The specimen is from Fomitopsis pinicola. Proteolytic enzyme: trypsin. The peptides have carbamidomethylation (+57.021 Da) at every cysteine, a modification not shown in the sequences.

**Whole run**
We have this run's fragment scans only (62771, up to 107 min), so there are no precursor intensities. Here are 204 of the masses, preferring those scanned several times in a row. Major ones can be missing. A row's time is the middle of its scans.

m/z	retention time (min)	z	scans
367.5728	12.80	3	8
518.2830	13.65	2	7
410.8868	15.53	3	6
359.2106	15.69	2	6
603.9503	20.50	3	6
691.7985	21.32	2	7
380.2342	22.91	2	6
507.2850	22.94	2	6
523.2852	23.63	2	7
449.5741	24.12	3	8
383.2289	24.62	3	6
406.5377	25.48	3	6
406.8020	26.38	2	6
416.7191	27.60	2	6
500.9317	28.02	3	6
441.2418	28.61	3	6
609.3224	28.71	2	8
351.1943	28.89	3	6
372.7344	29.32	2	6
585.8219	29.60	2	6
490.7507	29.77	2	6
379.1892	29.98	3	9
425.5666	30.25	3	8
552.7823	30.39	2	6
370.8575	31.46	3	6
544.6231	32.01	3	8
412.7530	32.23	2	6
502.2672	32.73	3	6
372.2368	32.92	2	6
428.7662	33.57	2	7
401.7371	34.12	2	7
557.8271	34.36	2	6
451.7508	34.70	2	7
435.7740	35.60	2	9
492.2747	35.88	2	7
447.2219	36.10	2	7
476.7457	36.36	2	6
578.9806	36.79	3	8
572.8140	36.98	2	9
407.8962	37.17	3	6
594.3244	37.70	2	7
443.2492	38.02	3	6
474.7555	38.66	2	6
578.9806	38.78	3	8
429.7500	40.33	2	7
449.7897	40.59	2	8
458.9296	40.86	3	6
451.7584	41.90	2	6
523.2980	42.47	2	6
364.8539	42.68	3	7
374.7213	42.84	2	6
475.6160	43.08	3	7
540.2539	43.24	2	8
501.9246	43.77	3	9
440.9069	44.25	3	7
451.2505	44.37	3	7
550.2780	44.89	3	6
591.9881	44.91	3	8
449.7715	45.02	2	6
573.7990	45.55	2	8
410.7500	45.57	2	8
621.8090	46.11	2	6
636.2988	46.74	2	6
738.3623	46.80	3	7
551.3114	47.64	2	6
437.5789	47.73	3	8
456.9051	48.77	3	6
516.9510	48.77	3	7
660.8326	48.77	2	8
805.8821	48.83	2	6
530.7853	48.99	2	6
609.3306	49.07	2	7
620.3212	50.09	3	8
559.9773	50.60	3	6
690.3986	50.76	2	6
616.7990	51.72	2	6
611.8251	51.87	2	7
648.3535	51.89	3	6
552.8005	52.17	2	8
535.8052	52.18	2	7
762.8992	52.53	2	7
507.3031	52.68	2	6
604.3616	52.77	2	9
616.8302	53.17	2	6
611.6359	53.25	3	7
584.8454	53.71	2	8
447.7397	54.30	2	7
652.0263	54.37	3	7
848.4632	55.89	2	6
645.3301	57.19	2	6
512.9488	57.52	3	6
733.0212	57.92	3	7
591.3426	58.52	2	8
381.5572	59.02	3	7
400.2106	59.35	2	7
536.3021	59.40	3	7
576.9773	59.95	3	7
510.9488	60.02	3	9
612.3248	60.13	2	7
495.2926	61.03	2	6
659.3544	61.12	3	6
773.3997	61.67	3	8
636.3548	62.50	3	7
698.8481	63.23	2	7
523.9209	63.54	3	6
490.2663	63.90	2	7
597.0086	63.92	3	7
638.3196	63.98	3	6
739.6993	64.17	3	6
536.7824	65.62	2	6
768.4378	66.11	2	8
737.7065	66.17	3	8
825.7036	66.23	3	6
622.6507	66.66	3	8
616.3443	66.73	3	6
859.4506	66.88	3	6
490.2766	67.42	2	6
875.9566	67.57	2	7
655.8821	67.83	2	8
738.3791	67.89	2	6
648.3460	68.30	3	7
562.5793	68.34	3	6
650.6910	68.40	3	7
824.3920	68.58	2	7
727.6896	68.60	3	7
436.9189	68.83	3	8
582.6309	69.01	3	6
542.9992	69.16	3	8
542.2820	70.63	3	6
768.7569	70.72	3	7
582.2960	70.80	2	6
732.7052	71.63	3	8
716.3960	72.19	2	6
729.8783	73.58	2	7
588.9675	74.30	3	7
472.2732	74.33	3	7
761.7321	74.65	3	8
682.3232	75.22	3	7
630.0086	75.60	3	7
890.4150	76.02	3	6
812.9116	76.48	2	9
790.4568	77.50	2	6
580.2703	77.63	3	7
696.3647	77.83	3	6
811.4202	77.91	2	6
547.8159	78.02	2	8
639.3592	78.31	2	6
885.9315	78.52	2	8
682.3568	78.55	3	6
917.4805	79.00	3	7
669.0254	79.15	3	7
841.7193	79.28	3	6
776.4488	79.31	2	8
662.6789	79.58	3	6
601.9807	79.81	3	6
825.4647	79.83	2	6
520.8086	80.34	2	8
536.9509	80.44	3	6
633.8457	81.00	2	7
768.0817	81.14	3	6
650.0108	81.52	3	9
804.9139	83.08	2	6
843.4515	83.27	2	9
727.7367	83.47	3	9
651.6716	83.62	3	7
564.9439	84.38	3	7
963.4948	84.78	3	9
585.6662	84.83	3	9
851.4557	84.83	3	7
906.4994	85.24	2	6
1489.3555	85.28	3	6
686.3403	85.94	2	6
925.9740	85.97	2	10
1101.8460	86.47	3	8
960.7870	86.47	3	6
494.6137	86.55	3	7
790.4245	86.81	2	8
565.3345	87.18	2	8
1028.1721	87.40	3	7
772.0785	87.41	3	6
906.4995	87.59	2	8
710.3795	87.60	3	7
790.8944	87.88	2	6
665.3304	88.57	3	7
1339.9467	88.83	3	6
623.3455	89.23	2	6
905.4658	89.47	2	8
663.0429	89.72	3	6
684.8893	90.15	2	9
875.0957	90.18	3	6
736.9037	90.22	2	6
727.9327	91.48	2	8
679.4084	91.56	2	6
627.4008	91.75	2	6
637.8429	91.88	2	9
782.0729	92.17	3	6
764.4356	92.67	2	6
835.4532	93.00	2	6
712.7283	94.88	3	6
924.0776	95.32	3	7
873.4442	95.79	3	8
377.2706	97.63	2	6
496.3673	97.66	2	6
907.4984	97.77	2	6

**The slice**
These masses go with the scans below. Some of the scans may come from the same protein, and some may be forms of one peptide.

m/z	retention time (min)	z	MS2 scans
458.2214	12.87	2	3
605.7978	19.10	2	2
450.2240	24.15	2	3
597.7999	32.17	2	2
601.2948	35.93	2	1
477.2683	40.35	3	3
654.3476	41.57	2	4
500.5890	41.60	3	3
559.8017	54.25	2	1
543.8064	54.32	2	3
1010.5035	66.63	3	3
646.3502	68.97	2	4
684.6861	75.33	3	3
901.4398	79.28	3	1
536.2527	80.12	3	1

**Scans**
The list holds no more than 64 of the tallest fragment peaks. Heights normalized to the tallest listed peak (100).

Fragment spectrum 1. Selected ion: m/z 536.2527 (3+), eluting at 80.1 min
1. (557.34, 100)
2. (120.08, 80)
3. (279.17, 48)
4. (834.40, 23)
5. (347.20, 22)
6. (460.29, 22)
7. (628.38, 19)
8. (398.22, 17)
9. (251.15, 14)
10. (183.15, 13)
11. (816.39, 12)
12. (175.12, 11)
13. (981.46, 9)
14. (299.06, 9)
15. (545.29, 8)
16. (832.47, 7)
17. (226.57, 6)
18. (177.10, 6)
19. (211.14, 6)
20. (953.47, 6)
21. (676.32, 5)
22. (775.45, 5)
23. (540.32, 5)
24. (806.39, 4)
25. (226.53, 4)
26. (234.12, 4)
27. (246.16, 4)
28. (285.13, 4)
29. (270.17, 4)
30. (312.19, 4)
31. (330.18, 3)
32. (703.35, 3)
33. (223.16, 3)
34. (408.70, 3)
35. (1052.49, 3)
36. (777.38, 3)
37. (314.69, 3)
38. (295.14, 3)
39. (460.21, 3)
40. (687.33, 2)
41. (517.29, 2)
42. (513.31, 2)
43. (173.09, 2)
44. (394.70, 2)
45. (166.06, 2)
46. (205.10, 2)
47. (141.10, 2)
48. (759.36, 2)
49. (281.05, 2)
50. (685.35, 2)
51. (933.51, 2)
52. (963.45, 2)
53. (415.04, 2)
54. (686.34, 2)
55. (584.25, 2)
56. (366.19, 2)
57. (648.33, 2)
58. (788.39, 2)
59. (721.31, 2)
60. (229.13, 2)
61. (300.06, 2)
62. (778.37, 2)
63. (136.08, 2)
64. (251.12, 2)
Proposed peptides:
  HLCFYLDSPNNAR (tentative, 45%)
Protein: DNA ligase (FOMPIDRAFT_1036634, S8FQX5, Fomitopsis schrenkii), if the peptide is right
Annotated peaks: y1 175.12, y2 246.16, b2 251.15, b5 721.31, b6 834.40, y2-NH3 229.13, b6-H2O 816.39, b6-H2O^2+ 408.70, a2 223.16, internal LCFY 584.25, F immonium 120.08, Y immonium 136.08
Probable co-eluting peptide: LHFFMTGFAPLTAR (3+), giving y3 347.20, b3 398.22, y4 460.29, b4 545.29, y5 557.34, y6 628.38, y7 775.45, b6 777.38, y8 832.47, y9 933.51, b8 981.46

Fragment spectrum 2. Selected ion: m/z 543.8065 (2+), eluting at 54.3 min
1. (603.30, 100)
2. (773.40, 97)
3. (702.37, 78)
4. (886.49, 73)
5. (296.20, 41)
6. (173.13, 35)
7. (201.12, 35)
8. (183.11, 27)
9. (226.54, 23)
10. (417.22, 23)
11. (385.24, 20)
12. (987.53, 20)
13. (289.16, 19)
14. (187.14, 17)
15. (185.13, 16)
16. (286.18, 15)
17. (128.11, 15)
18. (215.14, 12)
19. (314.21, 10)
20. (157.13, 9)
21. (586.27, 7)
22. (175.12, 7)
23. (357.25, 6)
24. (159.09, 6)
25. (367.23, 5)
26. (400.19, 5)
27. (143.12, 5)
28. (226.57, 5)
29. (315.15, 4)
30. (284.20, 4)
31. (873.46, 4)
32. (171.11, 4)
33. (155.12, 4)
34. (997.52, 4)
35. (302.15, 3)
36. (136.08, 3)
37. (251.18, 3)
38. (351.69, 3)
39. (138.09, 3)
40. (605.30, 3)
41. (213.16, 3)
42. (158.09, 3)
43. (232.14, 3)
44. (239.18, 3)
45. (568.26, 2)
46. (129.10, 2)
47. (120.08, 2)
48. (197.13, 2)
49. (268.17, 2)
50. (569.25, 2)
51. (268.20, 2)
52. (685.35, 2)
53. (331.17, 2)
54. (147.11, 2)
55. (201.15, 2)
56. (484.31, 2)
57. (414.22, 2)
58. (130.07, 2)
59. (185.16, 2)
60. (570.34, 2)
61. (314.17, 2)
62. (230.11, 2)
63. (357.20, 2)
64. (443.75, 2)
Proposed peptides:
  VTLAVWQGGR (firm, 99%)
Protein: Large ribosomal subunit protein uL6 alpha-beta domain-containing protein (FOMPIDRAFT_1022295, S8EFF2, Fomitopsis schrenkii)
Annotated peaks: y1 175.12, y2 232.14, y3 289.16, y4 417.22, y5 603.30, y5^2+ 302.15, y6 702.37, y6^2+ 351.69, y7 773.40, y8 886.49, y8^2+ 443.75, y9 987.53, b2 201.12, b3 314.21, b4 385.24, b5 484.31, y1-NH3 158.09, y4-NH3 400.19, y5-NH3 586.27, b2-H2O 183.11, b3-H2O 296.20, b4-H2O 367.23, a2 173.13, a4 357.25, internal AV-CO 143.12, internal LA-CO 157.13, internal AV 171.11, internal LA 185.13, internal TL-CO 187.14, internal TL-H2O 197.13, internal TL 215.14, internal LAV 284.20, internal WQ 315.15, W immonium 159.09

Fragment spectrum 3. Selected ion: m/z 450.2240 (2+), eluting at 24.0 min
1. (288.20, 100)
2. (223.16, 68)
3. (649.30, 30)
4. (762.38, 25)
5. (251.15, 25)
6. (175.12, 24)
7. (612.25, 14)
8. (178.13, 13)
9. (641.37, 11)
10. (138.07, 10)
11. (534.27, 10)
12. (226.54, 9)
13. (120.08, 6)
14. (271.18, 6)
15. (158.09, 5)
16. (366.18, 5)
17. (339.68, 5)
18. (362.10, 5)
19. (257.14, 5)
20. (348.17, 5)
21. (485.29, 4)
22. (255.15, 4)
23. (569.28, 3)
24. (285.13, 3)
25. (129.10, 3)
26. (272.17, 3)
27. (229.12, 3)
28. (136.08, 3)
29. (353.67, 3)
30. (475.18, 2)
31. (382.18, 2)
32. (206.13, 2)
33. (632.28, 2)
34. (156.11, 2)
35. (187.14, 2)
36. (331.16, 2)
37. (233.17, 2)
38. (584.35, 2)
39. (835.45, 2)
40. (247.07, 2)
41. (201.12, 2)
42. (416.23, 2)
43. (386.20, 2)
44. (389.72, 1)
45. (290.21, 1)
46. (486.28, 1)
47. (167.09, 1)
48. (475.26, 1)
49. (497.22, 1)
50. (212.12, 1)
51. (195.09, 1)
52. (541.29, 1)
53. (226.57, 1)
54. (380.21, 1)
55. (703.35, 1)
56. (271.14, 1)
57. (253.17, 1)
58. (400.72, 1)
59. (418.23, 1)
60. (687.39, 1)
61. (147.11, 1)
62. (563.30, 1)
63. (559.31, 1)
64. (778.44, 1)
Proposed peptides:
  HIDMDIR (firm, 99%)
Protein: Large ribosomal subunit protein uL6 alpha-beta domain-containing protein (FOMPIDRAFT_1022295, S8EFF2, Fomitopsis schrenkii)
Annotated peaks: y1 175.12, y2 288.20, y4 534.27, y5 649.30, y6 762.38, b2 251.15, b3 366.18, b4 497.22, b5 612.25, y1-NH3 158.09, y2-NH3 271.18, y3-NH3 386.20, b3-H2O 348.17, a2 223.16, internal ID-CO 201.12, internal ID 229.12, internal DM 247.07, internal DMD 362.10, internal IDMD 475.18
Probable co-eluting peptide: HFLNGHGVNVPR (3+), giving y2 272.17, b2 285.13, y4 485.29, b5 569.28, y5 584.35, y6 641.37, y7 778.44, y8 835.45

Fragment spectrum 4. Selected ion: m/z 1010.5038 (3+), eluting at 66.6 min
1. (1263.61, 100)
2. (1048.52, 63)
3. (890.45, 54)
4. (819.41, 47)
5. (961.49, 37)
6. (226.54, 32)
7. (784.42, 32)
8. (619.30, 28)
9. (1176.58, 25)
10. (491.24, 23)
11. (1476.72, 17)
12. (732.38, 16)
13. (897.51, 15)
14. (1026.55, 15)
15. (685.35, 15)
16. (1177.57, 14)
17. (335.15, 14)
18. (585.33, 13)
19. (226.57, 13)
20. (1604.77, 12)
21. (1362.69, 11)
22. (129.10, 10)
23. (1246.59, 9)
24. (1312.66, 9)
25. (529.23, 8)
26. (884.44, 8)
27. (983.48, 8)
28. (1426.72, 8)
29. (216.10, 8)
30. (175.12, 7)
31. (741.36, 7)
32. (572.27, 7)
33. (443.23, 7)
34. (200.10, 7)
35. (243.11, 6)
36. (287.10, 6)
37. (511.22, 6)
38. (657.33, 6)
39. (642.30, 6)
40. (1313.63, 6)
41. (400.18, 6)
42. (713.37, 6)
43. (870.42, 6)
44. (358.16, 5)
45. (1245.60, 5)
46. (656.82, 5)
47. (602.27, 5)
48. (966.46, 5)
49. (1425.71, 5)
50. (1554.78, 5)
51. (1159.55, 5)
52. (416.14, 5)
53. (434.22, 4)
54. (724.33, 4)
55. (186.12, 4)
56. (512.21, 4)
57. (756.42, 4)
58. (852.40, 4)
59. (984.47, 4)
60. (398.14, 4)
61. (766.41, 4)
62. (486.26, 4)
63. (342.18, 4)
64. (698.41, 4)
Proposed peptides:
  AQKDELVLEGNDIQNVSQSAASIQGVCR (firm, 99%)
Protein: Large ribosomal subunit protein uL6 alpha-beta domain-containing protein (FOMPIDRAFT_1022295, S8EFF2, Fomitopsis schrenkii)
Annotated peaks: y1 175.12, y2 335.15, y3 434.22, y4 491.24, y5 619.30, y6 732.38, y7 819.41, y8 890.45, y9 961.49, y10 1048.52, y11 1176.58, y12 1263.61, y13 1362.69, y14 1476.72, y15 1604.77, b2 200.10, b4 443.23, b5 572.27, b6 685.35, b7 784.42, b8 897.51, b9 1026.55, b12^2+ 656.82, b13 1425.71, b13^2+ 713.37, y5-NH3 602.27, y11-NH3 1159.55, y12-H2O 1245.60, y12-NH3 1246.59, b7-H2O 766.41, a7 756.42, internal SQ 216.10, internal QN 243.11, internal GND 287.10, internal QNV 342.18, internal DEL 358.16, internal GNDI 400.18, internal EGND 416.14, internal KDEL 486.26, b13 isotope 1426.72

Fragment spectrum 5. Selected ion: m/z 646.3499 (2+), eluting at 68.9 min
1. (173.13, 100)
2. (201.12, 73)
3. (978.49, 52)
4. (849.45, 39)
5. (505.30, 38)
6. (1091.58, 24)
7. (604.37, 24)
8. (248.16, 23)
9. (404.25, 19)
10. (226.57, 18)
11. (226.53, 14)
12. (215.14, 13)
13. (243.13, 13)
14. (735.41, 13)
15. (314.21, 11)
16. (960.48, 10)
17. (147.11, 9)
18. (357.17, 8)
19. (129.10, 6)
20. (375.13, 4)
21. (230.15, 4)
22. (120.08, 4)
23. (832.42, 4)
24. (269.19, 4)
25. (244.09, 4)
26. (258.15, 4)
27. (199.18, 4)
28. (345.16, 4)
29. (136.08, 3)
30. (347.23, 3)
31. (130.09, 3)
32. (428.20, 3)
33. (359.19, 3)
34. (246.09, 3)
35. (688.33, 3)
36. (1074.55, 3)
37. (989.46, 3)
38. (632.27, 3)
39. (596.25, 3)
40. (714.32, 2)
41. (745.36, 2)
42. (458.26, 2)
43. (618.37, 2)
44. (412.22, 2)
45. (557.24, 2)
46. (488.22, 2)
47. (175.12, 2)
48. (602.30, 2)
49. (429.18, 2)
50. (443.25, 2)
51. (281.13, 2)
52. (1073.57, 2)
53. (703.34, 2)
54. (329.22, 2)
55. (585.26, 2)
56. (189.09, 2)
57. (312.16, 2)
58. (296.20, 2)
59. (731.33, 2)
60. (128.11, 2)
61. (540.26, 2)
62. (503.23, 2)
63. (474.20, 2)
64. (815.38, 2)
Proposed peptides:
  SLIENMVTGVTK (firm, 99%)
Protein: Large ribosomal subunit protein uL6 alpha-beta domain-containing protein (FOMPIDRAFT_1022295, S8EFF2, Fomitopsis schrenkii)
Annotated peaks: y1 147.11, y2 248.16, y3 347.23, y4 404.25, y5 505.30, y6 604.37, y7 735.41, y8 849.45, y9 978.49, y10 1091.58, b2 201.12, b3 314.21, b4 443.25, b6 688.33, y1-H2O 129.10, y1-NH3 130.09, y2-H2O 230.15, y3-H2O 329.22, y8-NH3 832.42, y9-H2O 960.48, y10-H2O 1073.57, y10-NH3 1074.55, b3-H2O 296.20, b5-NH3 540.26, a2 173.13, internal IE-CO 215.14, internal IE 243.13, internal EN 244.09, internal NM 246.09, internal VTG 258.15, internal NMV 345.16, internal TGVT 359.19, internal ENM 375.13, internal ENMV 474.20, internal IENM 488.22

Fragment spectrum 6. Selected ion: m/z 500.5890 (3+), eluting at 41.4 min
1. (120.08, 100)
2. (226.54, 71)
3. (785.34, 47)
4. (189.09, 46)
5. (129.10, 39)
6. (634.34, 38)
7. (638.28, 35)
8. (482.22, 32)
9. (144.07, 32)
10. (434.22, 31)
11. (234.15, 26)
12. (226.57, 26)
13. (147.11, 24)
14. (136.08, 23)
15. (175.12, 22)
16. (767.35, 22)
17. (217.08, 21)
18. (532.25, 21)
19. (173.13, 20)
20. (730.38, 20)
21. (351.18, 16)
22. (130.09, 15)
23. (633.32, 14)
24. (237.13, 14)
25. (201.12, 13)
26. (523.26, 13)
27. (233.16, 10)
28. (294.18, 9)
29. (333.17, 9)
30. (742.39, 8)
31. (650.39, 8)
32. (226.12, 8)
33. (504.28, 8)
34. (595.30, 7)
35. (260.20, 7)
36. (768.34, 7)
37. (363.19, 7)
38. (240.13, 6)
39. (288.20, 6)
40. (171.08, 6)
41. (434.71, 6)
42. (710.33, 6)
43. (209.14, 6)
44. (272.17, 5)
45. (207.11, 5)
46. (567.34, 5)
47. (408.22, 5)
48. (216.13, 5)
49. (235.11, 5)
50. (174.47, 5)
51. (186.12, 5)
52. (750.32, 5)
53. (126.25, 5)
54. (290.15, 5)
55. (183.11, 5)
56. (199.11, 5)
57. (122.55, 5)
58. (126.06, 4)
Proposed peptides:
  HVNMLDGVTVAESK (firm, 99%)
Protein: Large ribosomal subunit protein uL6 alpha-beta domain-containing protein (FOMPIDRAFT_1022295, S8EFF2, Fomitopsis schrenkii)
Annotated peaks: y1 147.11, y2 234.15, y3 363.19, y4 434.22, y6 634.34, b2 237.13, b3 351.18, b4 482.22, b5 595.30, b6 710.33, b7 767.35, y1-H2O 129.10, y1-NH3 130.09, y2-H2O 216.13, b3-H2O 333.17, b7-NH3 750.32, a2 209.14

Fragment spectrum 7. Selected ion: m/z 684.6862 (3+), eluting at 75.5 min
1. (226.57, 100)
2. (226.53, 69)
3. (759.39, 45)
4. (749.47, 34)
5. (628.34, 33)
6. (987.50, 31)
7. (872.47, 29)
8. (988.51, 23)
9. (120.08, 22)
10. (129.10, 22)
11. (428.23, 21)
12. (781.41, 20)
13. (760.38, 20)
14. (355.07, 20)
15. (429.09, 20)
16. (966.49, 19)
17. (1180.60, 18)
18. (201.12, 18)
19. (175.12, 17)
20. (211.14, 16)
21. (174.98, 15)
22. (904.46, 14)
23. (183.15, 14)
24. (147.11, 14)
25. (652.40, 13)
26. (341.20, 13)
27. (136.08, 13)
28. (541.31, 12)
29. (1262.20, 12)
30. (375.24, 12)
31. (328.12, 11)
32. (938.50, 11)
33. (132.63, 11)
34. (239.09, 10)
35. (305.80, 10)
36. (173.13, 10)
Proposed peptides:
  IPIDVNEANVDLMSLSGHK (firm, 99%)
Protein: cysteine desulfurase (DAEQUDRAFT_726113, A0A165QQU0, Daedalea quercina)
Annotated peaks: y1 147.11, y3 341.20, y4 428.23, y5 541.31, y6 628.34, y7 759.39, y8 872.47, y9 987.50, b2 211.14, b7 781.41, b9 966.49, b11 1180.60, y1-H2O 129.10, a2 183.15, a9 938.50

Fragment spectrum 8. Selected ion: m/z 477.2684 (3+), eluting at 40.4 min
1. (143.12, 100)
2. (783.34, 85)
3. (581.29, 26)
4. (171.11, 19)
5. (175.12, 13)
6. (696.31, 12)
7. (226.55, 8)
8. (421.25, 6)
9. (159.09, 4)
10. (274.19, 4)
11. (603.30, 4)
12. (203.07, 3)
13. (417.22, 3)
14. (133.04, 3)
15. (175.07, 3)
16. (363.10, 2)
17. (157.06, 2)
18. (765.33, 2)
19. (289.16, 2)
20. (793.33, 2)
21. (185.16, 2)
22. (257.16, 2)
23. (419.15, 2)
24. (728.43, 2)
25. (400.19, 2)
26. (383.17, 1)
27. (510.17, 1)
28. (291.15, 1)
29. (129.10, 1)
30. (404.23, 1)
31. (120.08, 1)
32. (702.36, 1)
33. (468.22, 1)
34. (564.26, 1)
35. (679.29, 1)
Compared with scan 2, the neutral mass is about 343.18 Da heavier. Shared peaks include that scan's y1, y3, y4, y5 and y6. Moved by the same mass: scan 2's b4 to 728.43 (b7 here).
Proposed peptides:
  TNKVTLAVWQGGR (good, 90%)
Protein: Large ribosomal subunit protein uL6 alpha-beta domain-containing protein (FOMPIDRAFT_1022295, S8EFF2, Fomitopsis schrenkii)
Annotated peaks: y1 175.12, y3 289.16, y4 417.22, y5 603.30, y6 702.36, b7 728.43, y4-NH3 400.19, W immonium 159.09
Probable co-eluting peptide: GISDCFVR (2+), giving b2 171.11, y2 274.19, y3 421.25, y4 581.29, y5 696.31, y6 783.34

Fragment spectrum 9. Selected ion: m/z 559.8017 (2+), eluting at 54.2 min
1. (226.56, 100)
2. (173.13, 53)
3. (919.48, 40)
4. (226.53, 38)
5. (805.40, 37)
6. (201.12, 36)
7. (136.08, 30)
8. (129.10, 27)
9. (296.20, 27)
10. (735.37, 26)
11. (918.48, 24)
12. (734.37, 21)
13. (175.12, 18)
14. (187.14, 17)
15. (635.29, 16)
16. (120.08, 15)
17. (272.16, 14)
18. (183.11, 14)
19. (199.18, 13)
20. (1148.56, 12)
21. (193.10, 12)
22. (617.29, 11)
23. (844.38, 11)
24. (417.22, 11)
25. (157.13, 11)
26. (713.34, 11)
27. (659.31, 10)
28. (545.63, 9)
Relative to scan 2, the neutral mass is about 31.99 Da heavier. Shared peaks include scan 2's b2, y1 and y4. Moved by the same mass: that scan's y5 to 635.29, y7 to 805.40, y8 to 918.48.
Proposed peptides:
  VTLAVW(diox)QGGR (good, 90%)
Protein: Large ribosomal subunit protein uL6 alpha-beta domain-containing protein (FOMPIDRAFT_1022295, S8EFF2, Fomitopsis schrenkii)
Annotated peaks: y1 175.12, y4 417.22, y5 635.29, y7 805.40, y8 918.48, b2 201.12, b2-H2O 183.11, b3-H2O 296.20, a2 173.13

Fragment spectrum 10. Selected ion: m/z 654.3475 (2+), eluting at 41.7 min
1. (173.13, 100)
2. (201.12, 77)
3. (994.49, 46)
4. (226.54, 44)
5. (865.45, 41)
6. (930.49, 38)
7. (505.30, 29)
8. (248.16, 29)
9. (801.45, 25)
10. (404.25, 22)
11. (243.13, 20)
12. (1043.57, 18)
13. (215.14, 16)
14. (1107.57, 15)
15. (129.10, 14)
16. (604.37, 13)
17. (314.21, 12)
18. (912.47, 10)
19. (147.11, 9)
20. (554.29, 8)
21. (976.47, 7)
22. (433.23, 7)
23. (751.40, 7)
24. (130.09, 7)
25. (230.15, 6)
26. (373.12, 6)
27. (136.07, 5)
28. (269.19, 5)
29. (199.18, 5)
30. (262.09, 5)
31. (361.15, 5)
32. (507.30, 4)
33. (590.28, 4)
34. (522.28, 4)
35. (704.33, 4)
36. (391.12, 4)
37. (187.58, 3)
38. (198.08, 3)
Compared with scan 5, this peptide measures about 16.00 Da heavier. The peaks in common include scan 5's b2, b3, y1, y2, y4, y5 and y6. Shifted by that mass: that scan's b6 to 704.33, y7 to 751.40, y8 to 865.45, y9 to 994.49, y10 to 1107.57.
Proposed peptides:
  SLIENM(ox)VTGVTK (firm, 99%)
Protein: Large ribosomal subunit protein uL6 alpha-beta domain-containing protein (FOMPIDRAFT_1022295, S8EFF2, Fomitopsis schrenkii)
Annotated peaks: y1 147.11, y2 248.16, y4 404.25, y5 505.30, y6 604.37, y7 751.40, y8 865.45, y8^2+ 433.23, y9 994.49, y10 1107.57, y10^2+ 554.29, b2 201.12, b3 314.21, b6 704.33, y1-H2O 129.10, y1-NH3 130.09, y2-H2O 230.15, y8-CH4SO 801.45, y9-CH4SO 930.49, y9-H2O 976.47, y10-CH4SO 1043.57, a2 173.13, internal IE-CO 215.14, internal IE 243.13, internal NM(ox) 262.09, internal NM(ox)V 361.15

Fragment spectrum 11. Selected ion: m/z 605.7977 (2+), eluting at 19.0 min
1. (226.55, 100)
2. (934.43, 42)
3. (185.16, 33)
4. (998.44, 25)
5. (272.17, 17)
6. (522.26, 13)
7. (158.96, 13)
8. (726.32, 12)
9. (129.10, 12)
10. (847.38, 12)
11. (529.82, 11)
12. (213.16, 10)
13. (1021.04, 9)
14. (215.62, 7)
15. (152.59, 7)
Proposed peptides:
  VISGQGM(ox)PSYR (good, 90%)
Protein: DnaJ-domain-containing protein (DAEQUDRAFT_729832, A0A165NEC4, Daedalea quercina)
Annotated peaks: y4 522.26, y6 726.32, y9 998.44, b2 213.16, a2 185.16

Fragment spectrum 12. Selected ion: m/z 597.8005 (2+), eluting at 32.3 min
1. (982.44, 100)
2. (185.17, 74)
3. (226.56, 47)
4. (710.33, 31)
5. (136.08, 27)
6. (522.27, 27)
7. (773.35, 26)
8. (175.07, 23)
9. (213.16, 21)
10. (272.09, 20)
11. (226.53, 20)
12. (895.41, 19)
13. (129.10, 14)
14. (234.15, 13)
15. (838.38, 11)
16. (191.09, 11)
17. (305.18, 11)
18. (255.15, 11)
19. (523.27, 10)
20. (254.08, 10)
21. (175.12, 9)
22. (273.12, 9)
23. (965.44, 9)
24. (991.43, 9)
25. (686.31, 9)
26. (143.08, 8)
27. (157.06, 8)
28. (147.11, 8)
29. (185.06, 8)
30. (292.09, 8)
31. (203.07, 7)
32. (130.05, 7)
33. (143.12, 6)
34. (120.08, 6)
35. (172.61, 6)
Against scan 11, the neutral mass is about 15.99 Da lighter. Shared peaks include scan 11's b2 and y4. Moved by the same mass: that scan's y6 to 710.33, y9 to 982.44.
Proposed peptides:
  VISGQGMPSYR (firm, 99%)
Protein: DnaJ-domain-containing protein (DAEQUDRAFT_729832, A0A165NEC4, Daedalea quercina)
Annotated peaks: y1 175.12, y4 522.27, y6 710.33, y7 838.38, y8 895.41, y9 982.44, b2 213.16, a2 185.17, internal SGQ 273.12, Y immonium 136.08
Probable co-eluting peptide: DSSMSSYMASK (2+), giving y1 147.11, b2 203.07, y2 234.15, y3 305.18, y6 686.31, y7 773.35, y9 991.43

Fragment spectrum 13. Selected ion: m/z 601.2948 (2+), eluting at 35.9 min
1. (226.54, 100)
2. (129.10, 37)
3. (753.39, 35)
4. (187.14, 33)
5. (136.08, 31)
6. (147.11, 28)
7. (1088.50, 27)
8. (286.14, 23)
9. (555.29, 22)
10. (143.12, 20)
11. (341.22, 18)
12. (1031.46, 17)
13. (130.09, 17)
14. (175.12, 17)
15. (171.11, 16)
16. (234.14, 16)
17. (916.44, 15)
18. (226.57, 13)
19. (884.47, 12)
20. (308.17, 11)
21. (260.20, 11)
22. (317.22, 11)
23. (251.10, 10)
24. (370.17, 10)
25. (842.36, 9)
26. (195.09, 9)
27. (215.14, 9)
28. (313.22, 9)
Proposed peptides:
  IGDYGASTVYR (firm, 99%)
Protein: non-specific serine/threonine protein kinase (DAEQUDRAFT_670712, A0A165PZ68, Daedalea quercina)
Annotated peaks: y1 175.12, y7 753.39, y8 916.44, y9 1031.46, y10 1088.50, b2 171.11, b3 286.14, a2 143.12, Y immonium 136.08

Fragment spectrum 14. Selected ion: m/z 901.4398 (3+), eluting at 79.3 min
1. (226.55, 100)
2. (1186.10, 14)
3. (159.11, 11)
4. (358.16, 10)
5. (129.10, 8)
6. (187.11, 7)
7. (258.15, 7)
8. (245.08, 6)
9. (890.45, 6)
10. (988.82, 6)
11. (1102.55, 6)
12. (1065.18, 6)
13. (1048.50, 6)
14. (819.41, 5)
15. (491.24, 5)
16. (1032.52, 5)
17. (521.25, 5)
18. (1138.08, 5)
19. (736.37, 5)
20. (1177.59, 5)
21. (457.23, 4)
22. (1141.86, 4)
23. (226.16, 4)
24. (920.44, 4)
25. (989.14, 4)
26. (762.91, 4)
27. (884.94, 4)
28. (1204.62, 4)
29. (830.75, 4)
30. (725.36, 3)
Relative to scan 4, this peptide measures about 327.19 Da lighter. Shared peaks include scan 4's y4, y7, y8 and y10. Moved by the same mass: scan 4's b5 to 245.08 (b2 here), b6 to 358.16 (b3 here), b7 to 457.23 (b4 here).
Proposed peptides:
  DELVLEGNDIQNVSQSAASIQGVCR (good, 90%)
Protein: Large ribosomal subunit protein uL6 alpha-beta domain-containing protein (FOMPIDRAFT_1022295, S8EFF2, Fomitopsis schrenkii)
Annotated peaks: y4 491.24, y7 819.41, y8 890.45, y10 1048.50, b2 245.08, b3 358.16, b4 457.23

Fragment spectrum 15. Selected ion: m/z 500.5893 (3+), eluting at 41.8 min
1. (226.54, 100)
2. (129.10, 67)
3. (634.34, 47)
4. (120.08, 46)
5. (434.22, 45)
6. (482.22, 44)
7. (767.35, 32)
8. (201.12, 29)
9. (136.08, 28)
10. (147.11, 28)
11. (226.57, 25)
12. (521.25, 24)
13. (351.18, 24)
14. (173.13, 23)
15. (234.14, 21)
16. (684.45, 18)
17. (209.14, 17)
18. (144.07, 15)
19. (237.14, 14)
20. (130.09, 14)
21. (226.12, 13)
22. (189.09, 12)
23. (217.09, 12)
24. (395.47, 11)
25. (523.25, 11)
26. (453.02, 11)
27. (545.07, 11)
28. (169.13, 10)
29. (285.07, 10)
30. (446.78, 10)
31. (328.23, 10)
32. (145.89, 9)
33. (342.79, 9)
Same precursor as scan 6 and at about the same time. Shared peaks include scan 6's b2, b3, b4, b7, y1, y2, y4 and y6.
Proposed peptides:
  HVNMLDGVTVAESK (firm, 99%)
Protein: Large ribosomal subunit protein uL6 alpha-beta domain-containing protein (FOMPIDRAFT_1022295, S8EFF2, Fomitopsis schrenkii)
Annotated peaks: y1 147.11, y2 234.14, y4 434.22, y6 634.34, b2 237.14, b3 351.18, b4 482.22, b7 767.35, y1-H2O 129.10, y1-NH3 130.09, a2 209.14

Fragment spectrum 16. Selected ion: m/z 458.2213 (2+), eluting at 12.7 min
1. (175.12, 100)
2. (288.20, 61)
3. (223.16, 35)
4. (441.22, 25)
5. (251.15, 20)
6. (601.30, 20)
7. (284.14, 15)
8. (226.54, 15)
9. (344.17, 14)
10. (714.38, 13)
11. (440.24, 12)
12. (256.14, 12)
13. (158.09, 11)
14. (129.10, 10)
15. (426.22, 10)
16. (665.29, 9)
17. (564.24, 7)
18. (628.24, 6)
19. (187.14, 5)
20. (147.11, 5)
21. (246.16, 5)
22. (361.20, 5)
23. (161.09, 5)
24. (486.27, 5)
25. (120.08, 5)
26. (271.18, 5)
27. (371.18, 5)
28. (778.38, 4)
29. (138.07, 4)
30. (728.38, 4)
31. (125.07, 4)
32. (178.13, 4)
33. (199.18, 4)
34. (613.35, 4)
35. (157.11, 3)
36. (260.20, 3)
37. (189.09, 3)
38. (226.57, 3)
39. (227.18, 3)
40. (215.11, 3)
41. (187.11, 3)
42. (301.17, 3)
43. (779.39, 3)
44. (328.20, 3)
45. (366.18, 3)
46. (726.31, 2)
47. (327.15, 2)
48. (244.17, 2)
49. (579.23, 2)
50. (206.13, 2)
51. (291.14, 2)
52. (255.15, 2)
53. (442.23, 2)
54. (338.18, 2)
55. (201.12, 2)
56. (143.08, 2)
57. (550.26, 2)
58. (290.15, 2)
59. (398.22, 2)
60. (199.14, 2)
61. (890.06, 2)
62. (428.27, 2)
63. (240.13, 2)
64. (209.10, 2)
Against scan 3, this peptide measures about 15.99 Da heavier. Recurring here: scan 3's b2, b3, y1 and y2. Shifted by that mass: scan 3's b5 to 628.24, y5 to 665.29, y6 to 778.38.
Proposed peptides:
  HIDM(ox)DIR (firm, 99%)
Protein: Large ribosomal subunit protein uL6 alpha-beta domain-containing protein (FOMPIDRAFT_1022295, S8EFF2, Fomitopsis schrenkii)
Annotated peaks: y1 175.12, y2 288.20, y5 665.29, y6 778.38, b2 251.15, b3 366.18, b5 628.24, y1-H2O 157.11, y1-NH3 158.09, y2-NH3 271.18, y4-CH4SO 486.27, y5-CH4SO 601.30, y6-CH4SO 714.38, b5-CH4SO 564.24, a2 223.16, a3 338.18, prec-CH4SO^2+ 426.22

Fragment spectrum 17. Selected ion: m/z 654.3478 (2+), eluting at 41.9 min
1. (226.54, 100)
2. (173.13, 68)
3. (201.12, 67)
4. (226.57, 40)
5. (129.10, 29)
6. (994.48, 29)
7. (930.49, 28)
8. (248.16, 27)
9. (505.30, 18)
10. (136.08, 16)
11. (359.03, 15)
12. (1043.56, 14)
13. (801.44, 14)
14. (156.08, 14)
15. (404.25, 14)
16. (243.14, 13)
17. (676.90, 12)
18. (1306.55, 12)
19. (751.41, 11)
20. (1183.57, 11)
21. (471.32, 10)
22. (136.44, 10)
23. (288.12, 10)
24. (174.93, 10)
Same precursor as scan 10 and at about the same time. The peaks in common include scan 10's b2, y2, y4, y5, y7 and y9.
Proposed peptides:
  SLIENM(ox)VTGVTK (firm, 99%)
Protein: Large ribosomal subunit protein uL6 alpha-beta domain-containing protein (FOMPIDRAFT_1022295, S8EFF2, Fomitopsis schrenkii)
Annotated peaks: y2 248.16, y4 404.25, y5 505.30, y7 751.41, y9 994.48, b2 201.12, y1-H2O 129.10, y9-CH4SO 930.49, a2 173.13

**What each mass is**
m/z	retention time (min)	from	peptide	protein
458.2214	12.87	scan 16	HIDM(ox)DIR	Large ribosomal subunit protein uL6 alpha-beta domain-containing protein (S8EFF2)
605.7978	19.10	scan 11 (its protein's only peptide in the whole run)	VISGQGM(ox)PSYR	DnaJ-domain-containing protein (A0A165NEC4) (rests on one peptide)
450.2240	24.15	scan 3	HIDMDIR	Large ribosomal subunit protein uL6 alpha-beta domain-containing protein (S8EFF2)
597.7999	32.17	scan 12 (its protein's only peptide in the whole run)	VISGQGMPSYR	DnaJ-domain-containing protein (A0A165NEC4) (rests on one peptide)
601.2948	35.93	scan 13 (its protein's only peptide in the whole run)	IGDYGASTVYR	non-specific serine/threonine protein kinase (A0A165PZ68) (rests on one peptide)
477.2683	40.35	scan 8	TNKVTLAVWQGGR	Large ribosomal subunit protein uL6 alpha-beta domain-containing protein (S8EFF2)
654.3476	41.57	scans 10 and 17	SLIENM(ox)VTGVTK	Large ribosomal subunit protein uL6 alpha-beta domain-containing protein (S8EFF2)
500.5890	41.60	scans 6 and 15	HVNMLDGVTVAESK	Large ribosomal subunit protein uL6 alpha-beta domain-containing protein (S8EFF2)
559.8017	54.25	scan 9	VTLAVW(diox)QGGR	Large ribosomal subunit protein uL6 alpha-beta domain-containing protein (S8EFF2)
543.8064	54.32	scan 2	VTLAVWQGGR	Large ribosomal subunit protein uL6 alpha-beta domain-containing protein (S8EFF2)
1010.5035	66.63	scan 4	AQKDELVLEGNDIQNVSQSAASIQGVCR	Large ribosomal subunit protein uL6 alpha-beta domain-containing protein (S8EFF2)
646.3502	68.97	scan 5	SLIENMVTGVTK	Large ribosomal subunit protein uL6 alpha-beta domain-containing protein (S8EFF2)
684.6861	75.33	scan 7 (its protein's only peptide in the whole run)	IPIDVNEANVDLMSLSGHK	cysteine desulfurase (A0A165QQU0) (rests on one peptide)
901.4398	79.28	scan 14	DELVLEGNDIQNVSQSAASIQGVCR	Large ribosomal subunit protein uL6 alpha-beta domain-containing protein (S8EFF2)
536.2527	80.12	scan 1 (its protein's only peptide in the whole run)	HLCFYLDSPNNAR (only a guess)	DNA ligase (S8FQX5), if the peptide is right (rests on one peptide)

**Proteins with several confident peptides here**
- Scans 2, 3, 4, 5, 6, 8, 9, 10, 14, 15, 16 and 17: 7 peptides of Large ribosomal subunit protein uL6 alpha-beta domain-containing protein (FOMPIDRAFT_1022295, S8EFF2, Fomitopsis schrenkii). These scans cover residues 40-46, 52-64, 75-86 and 125-166 of its 190 residues.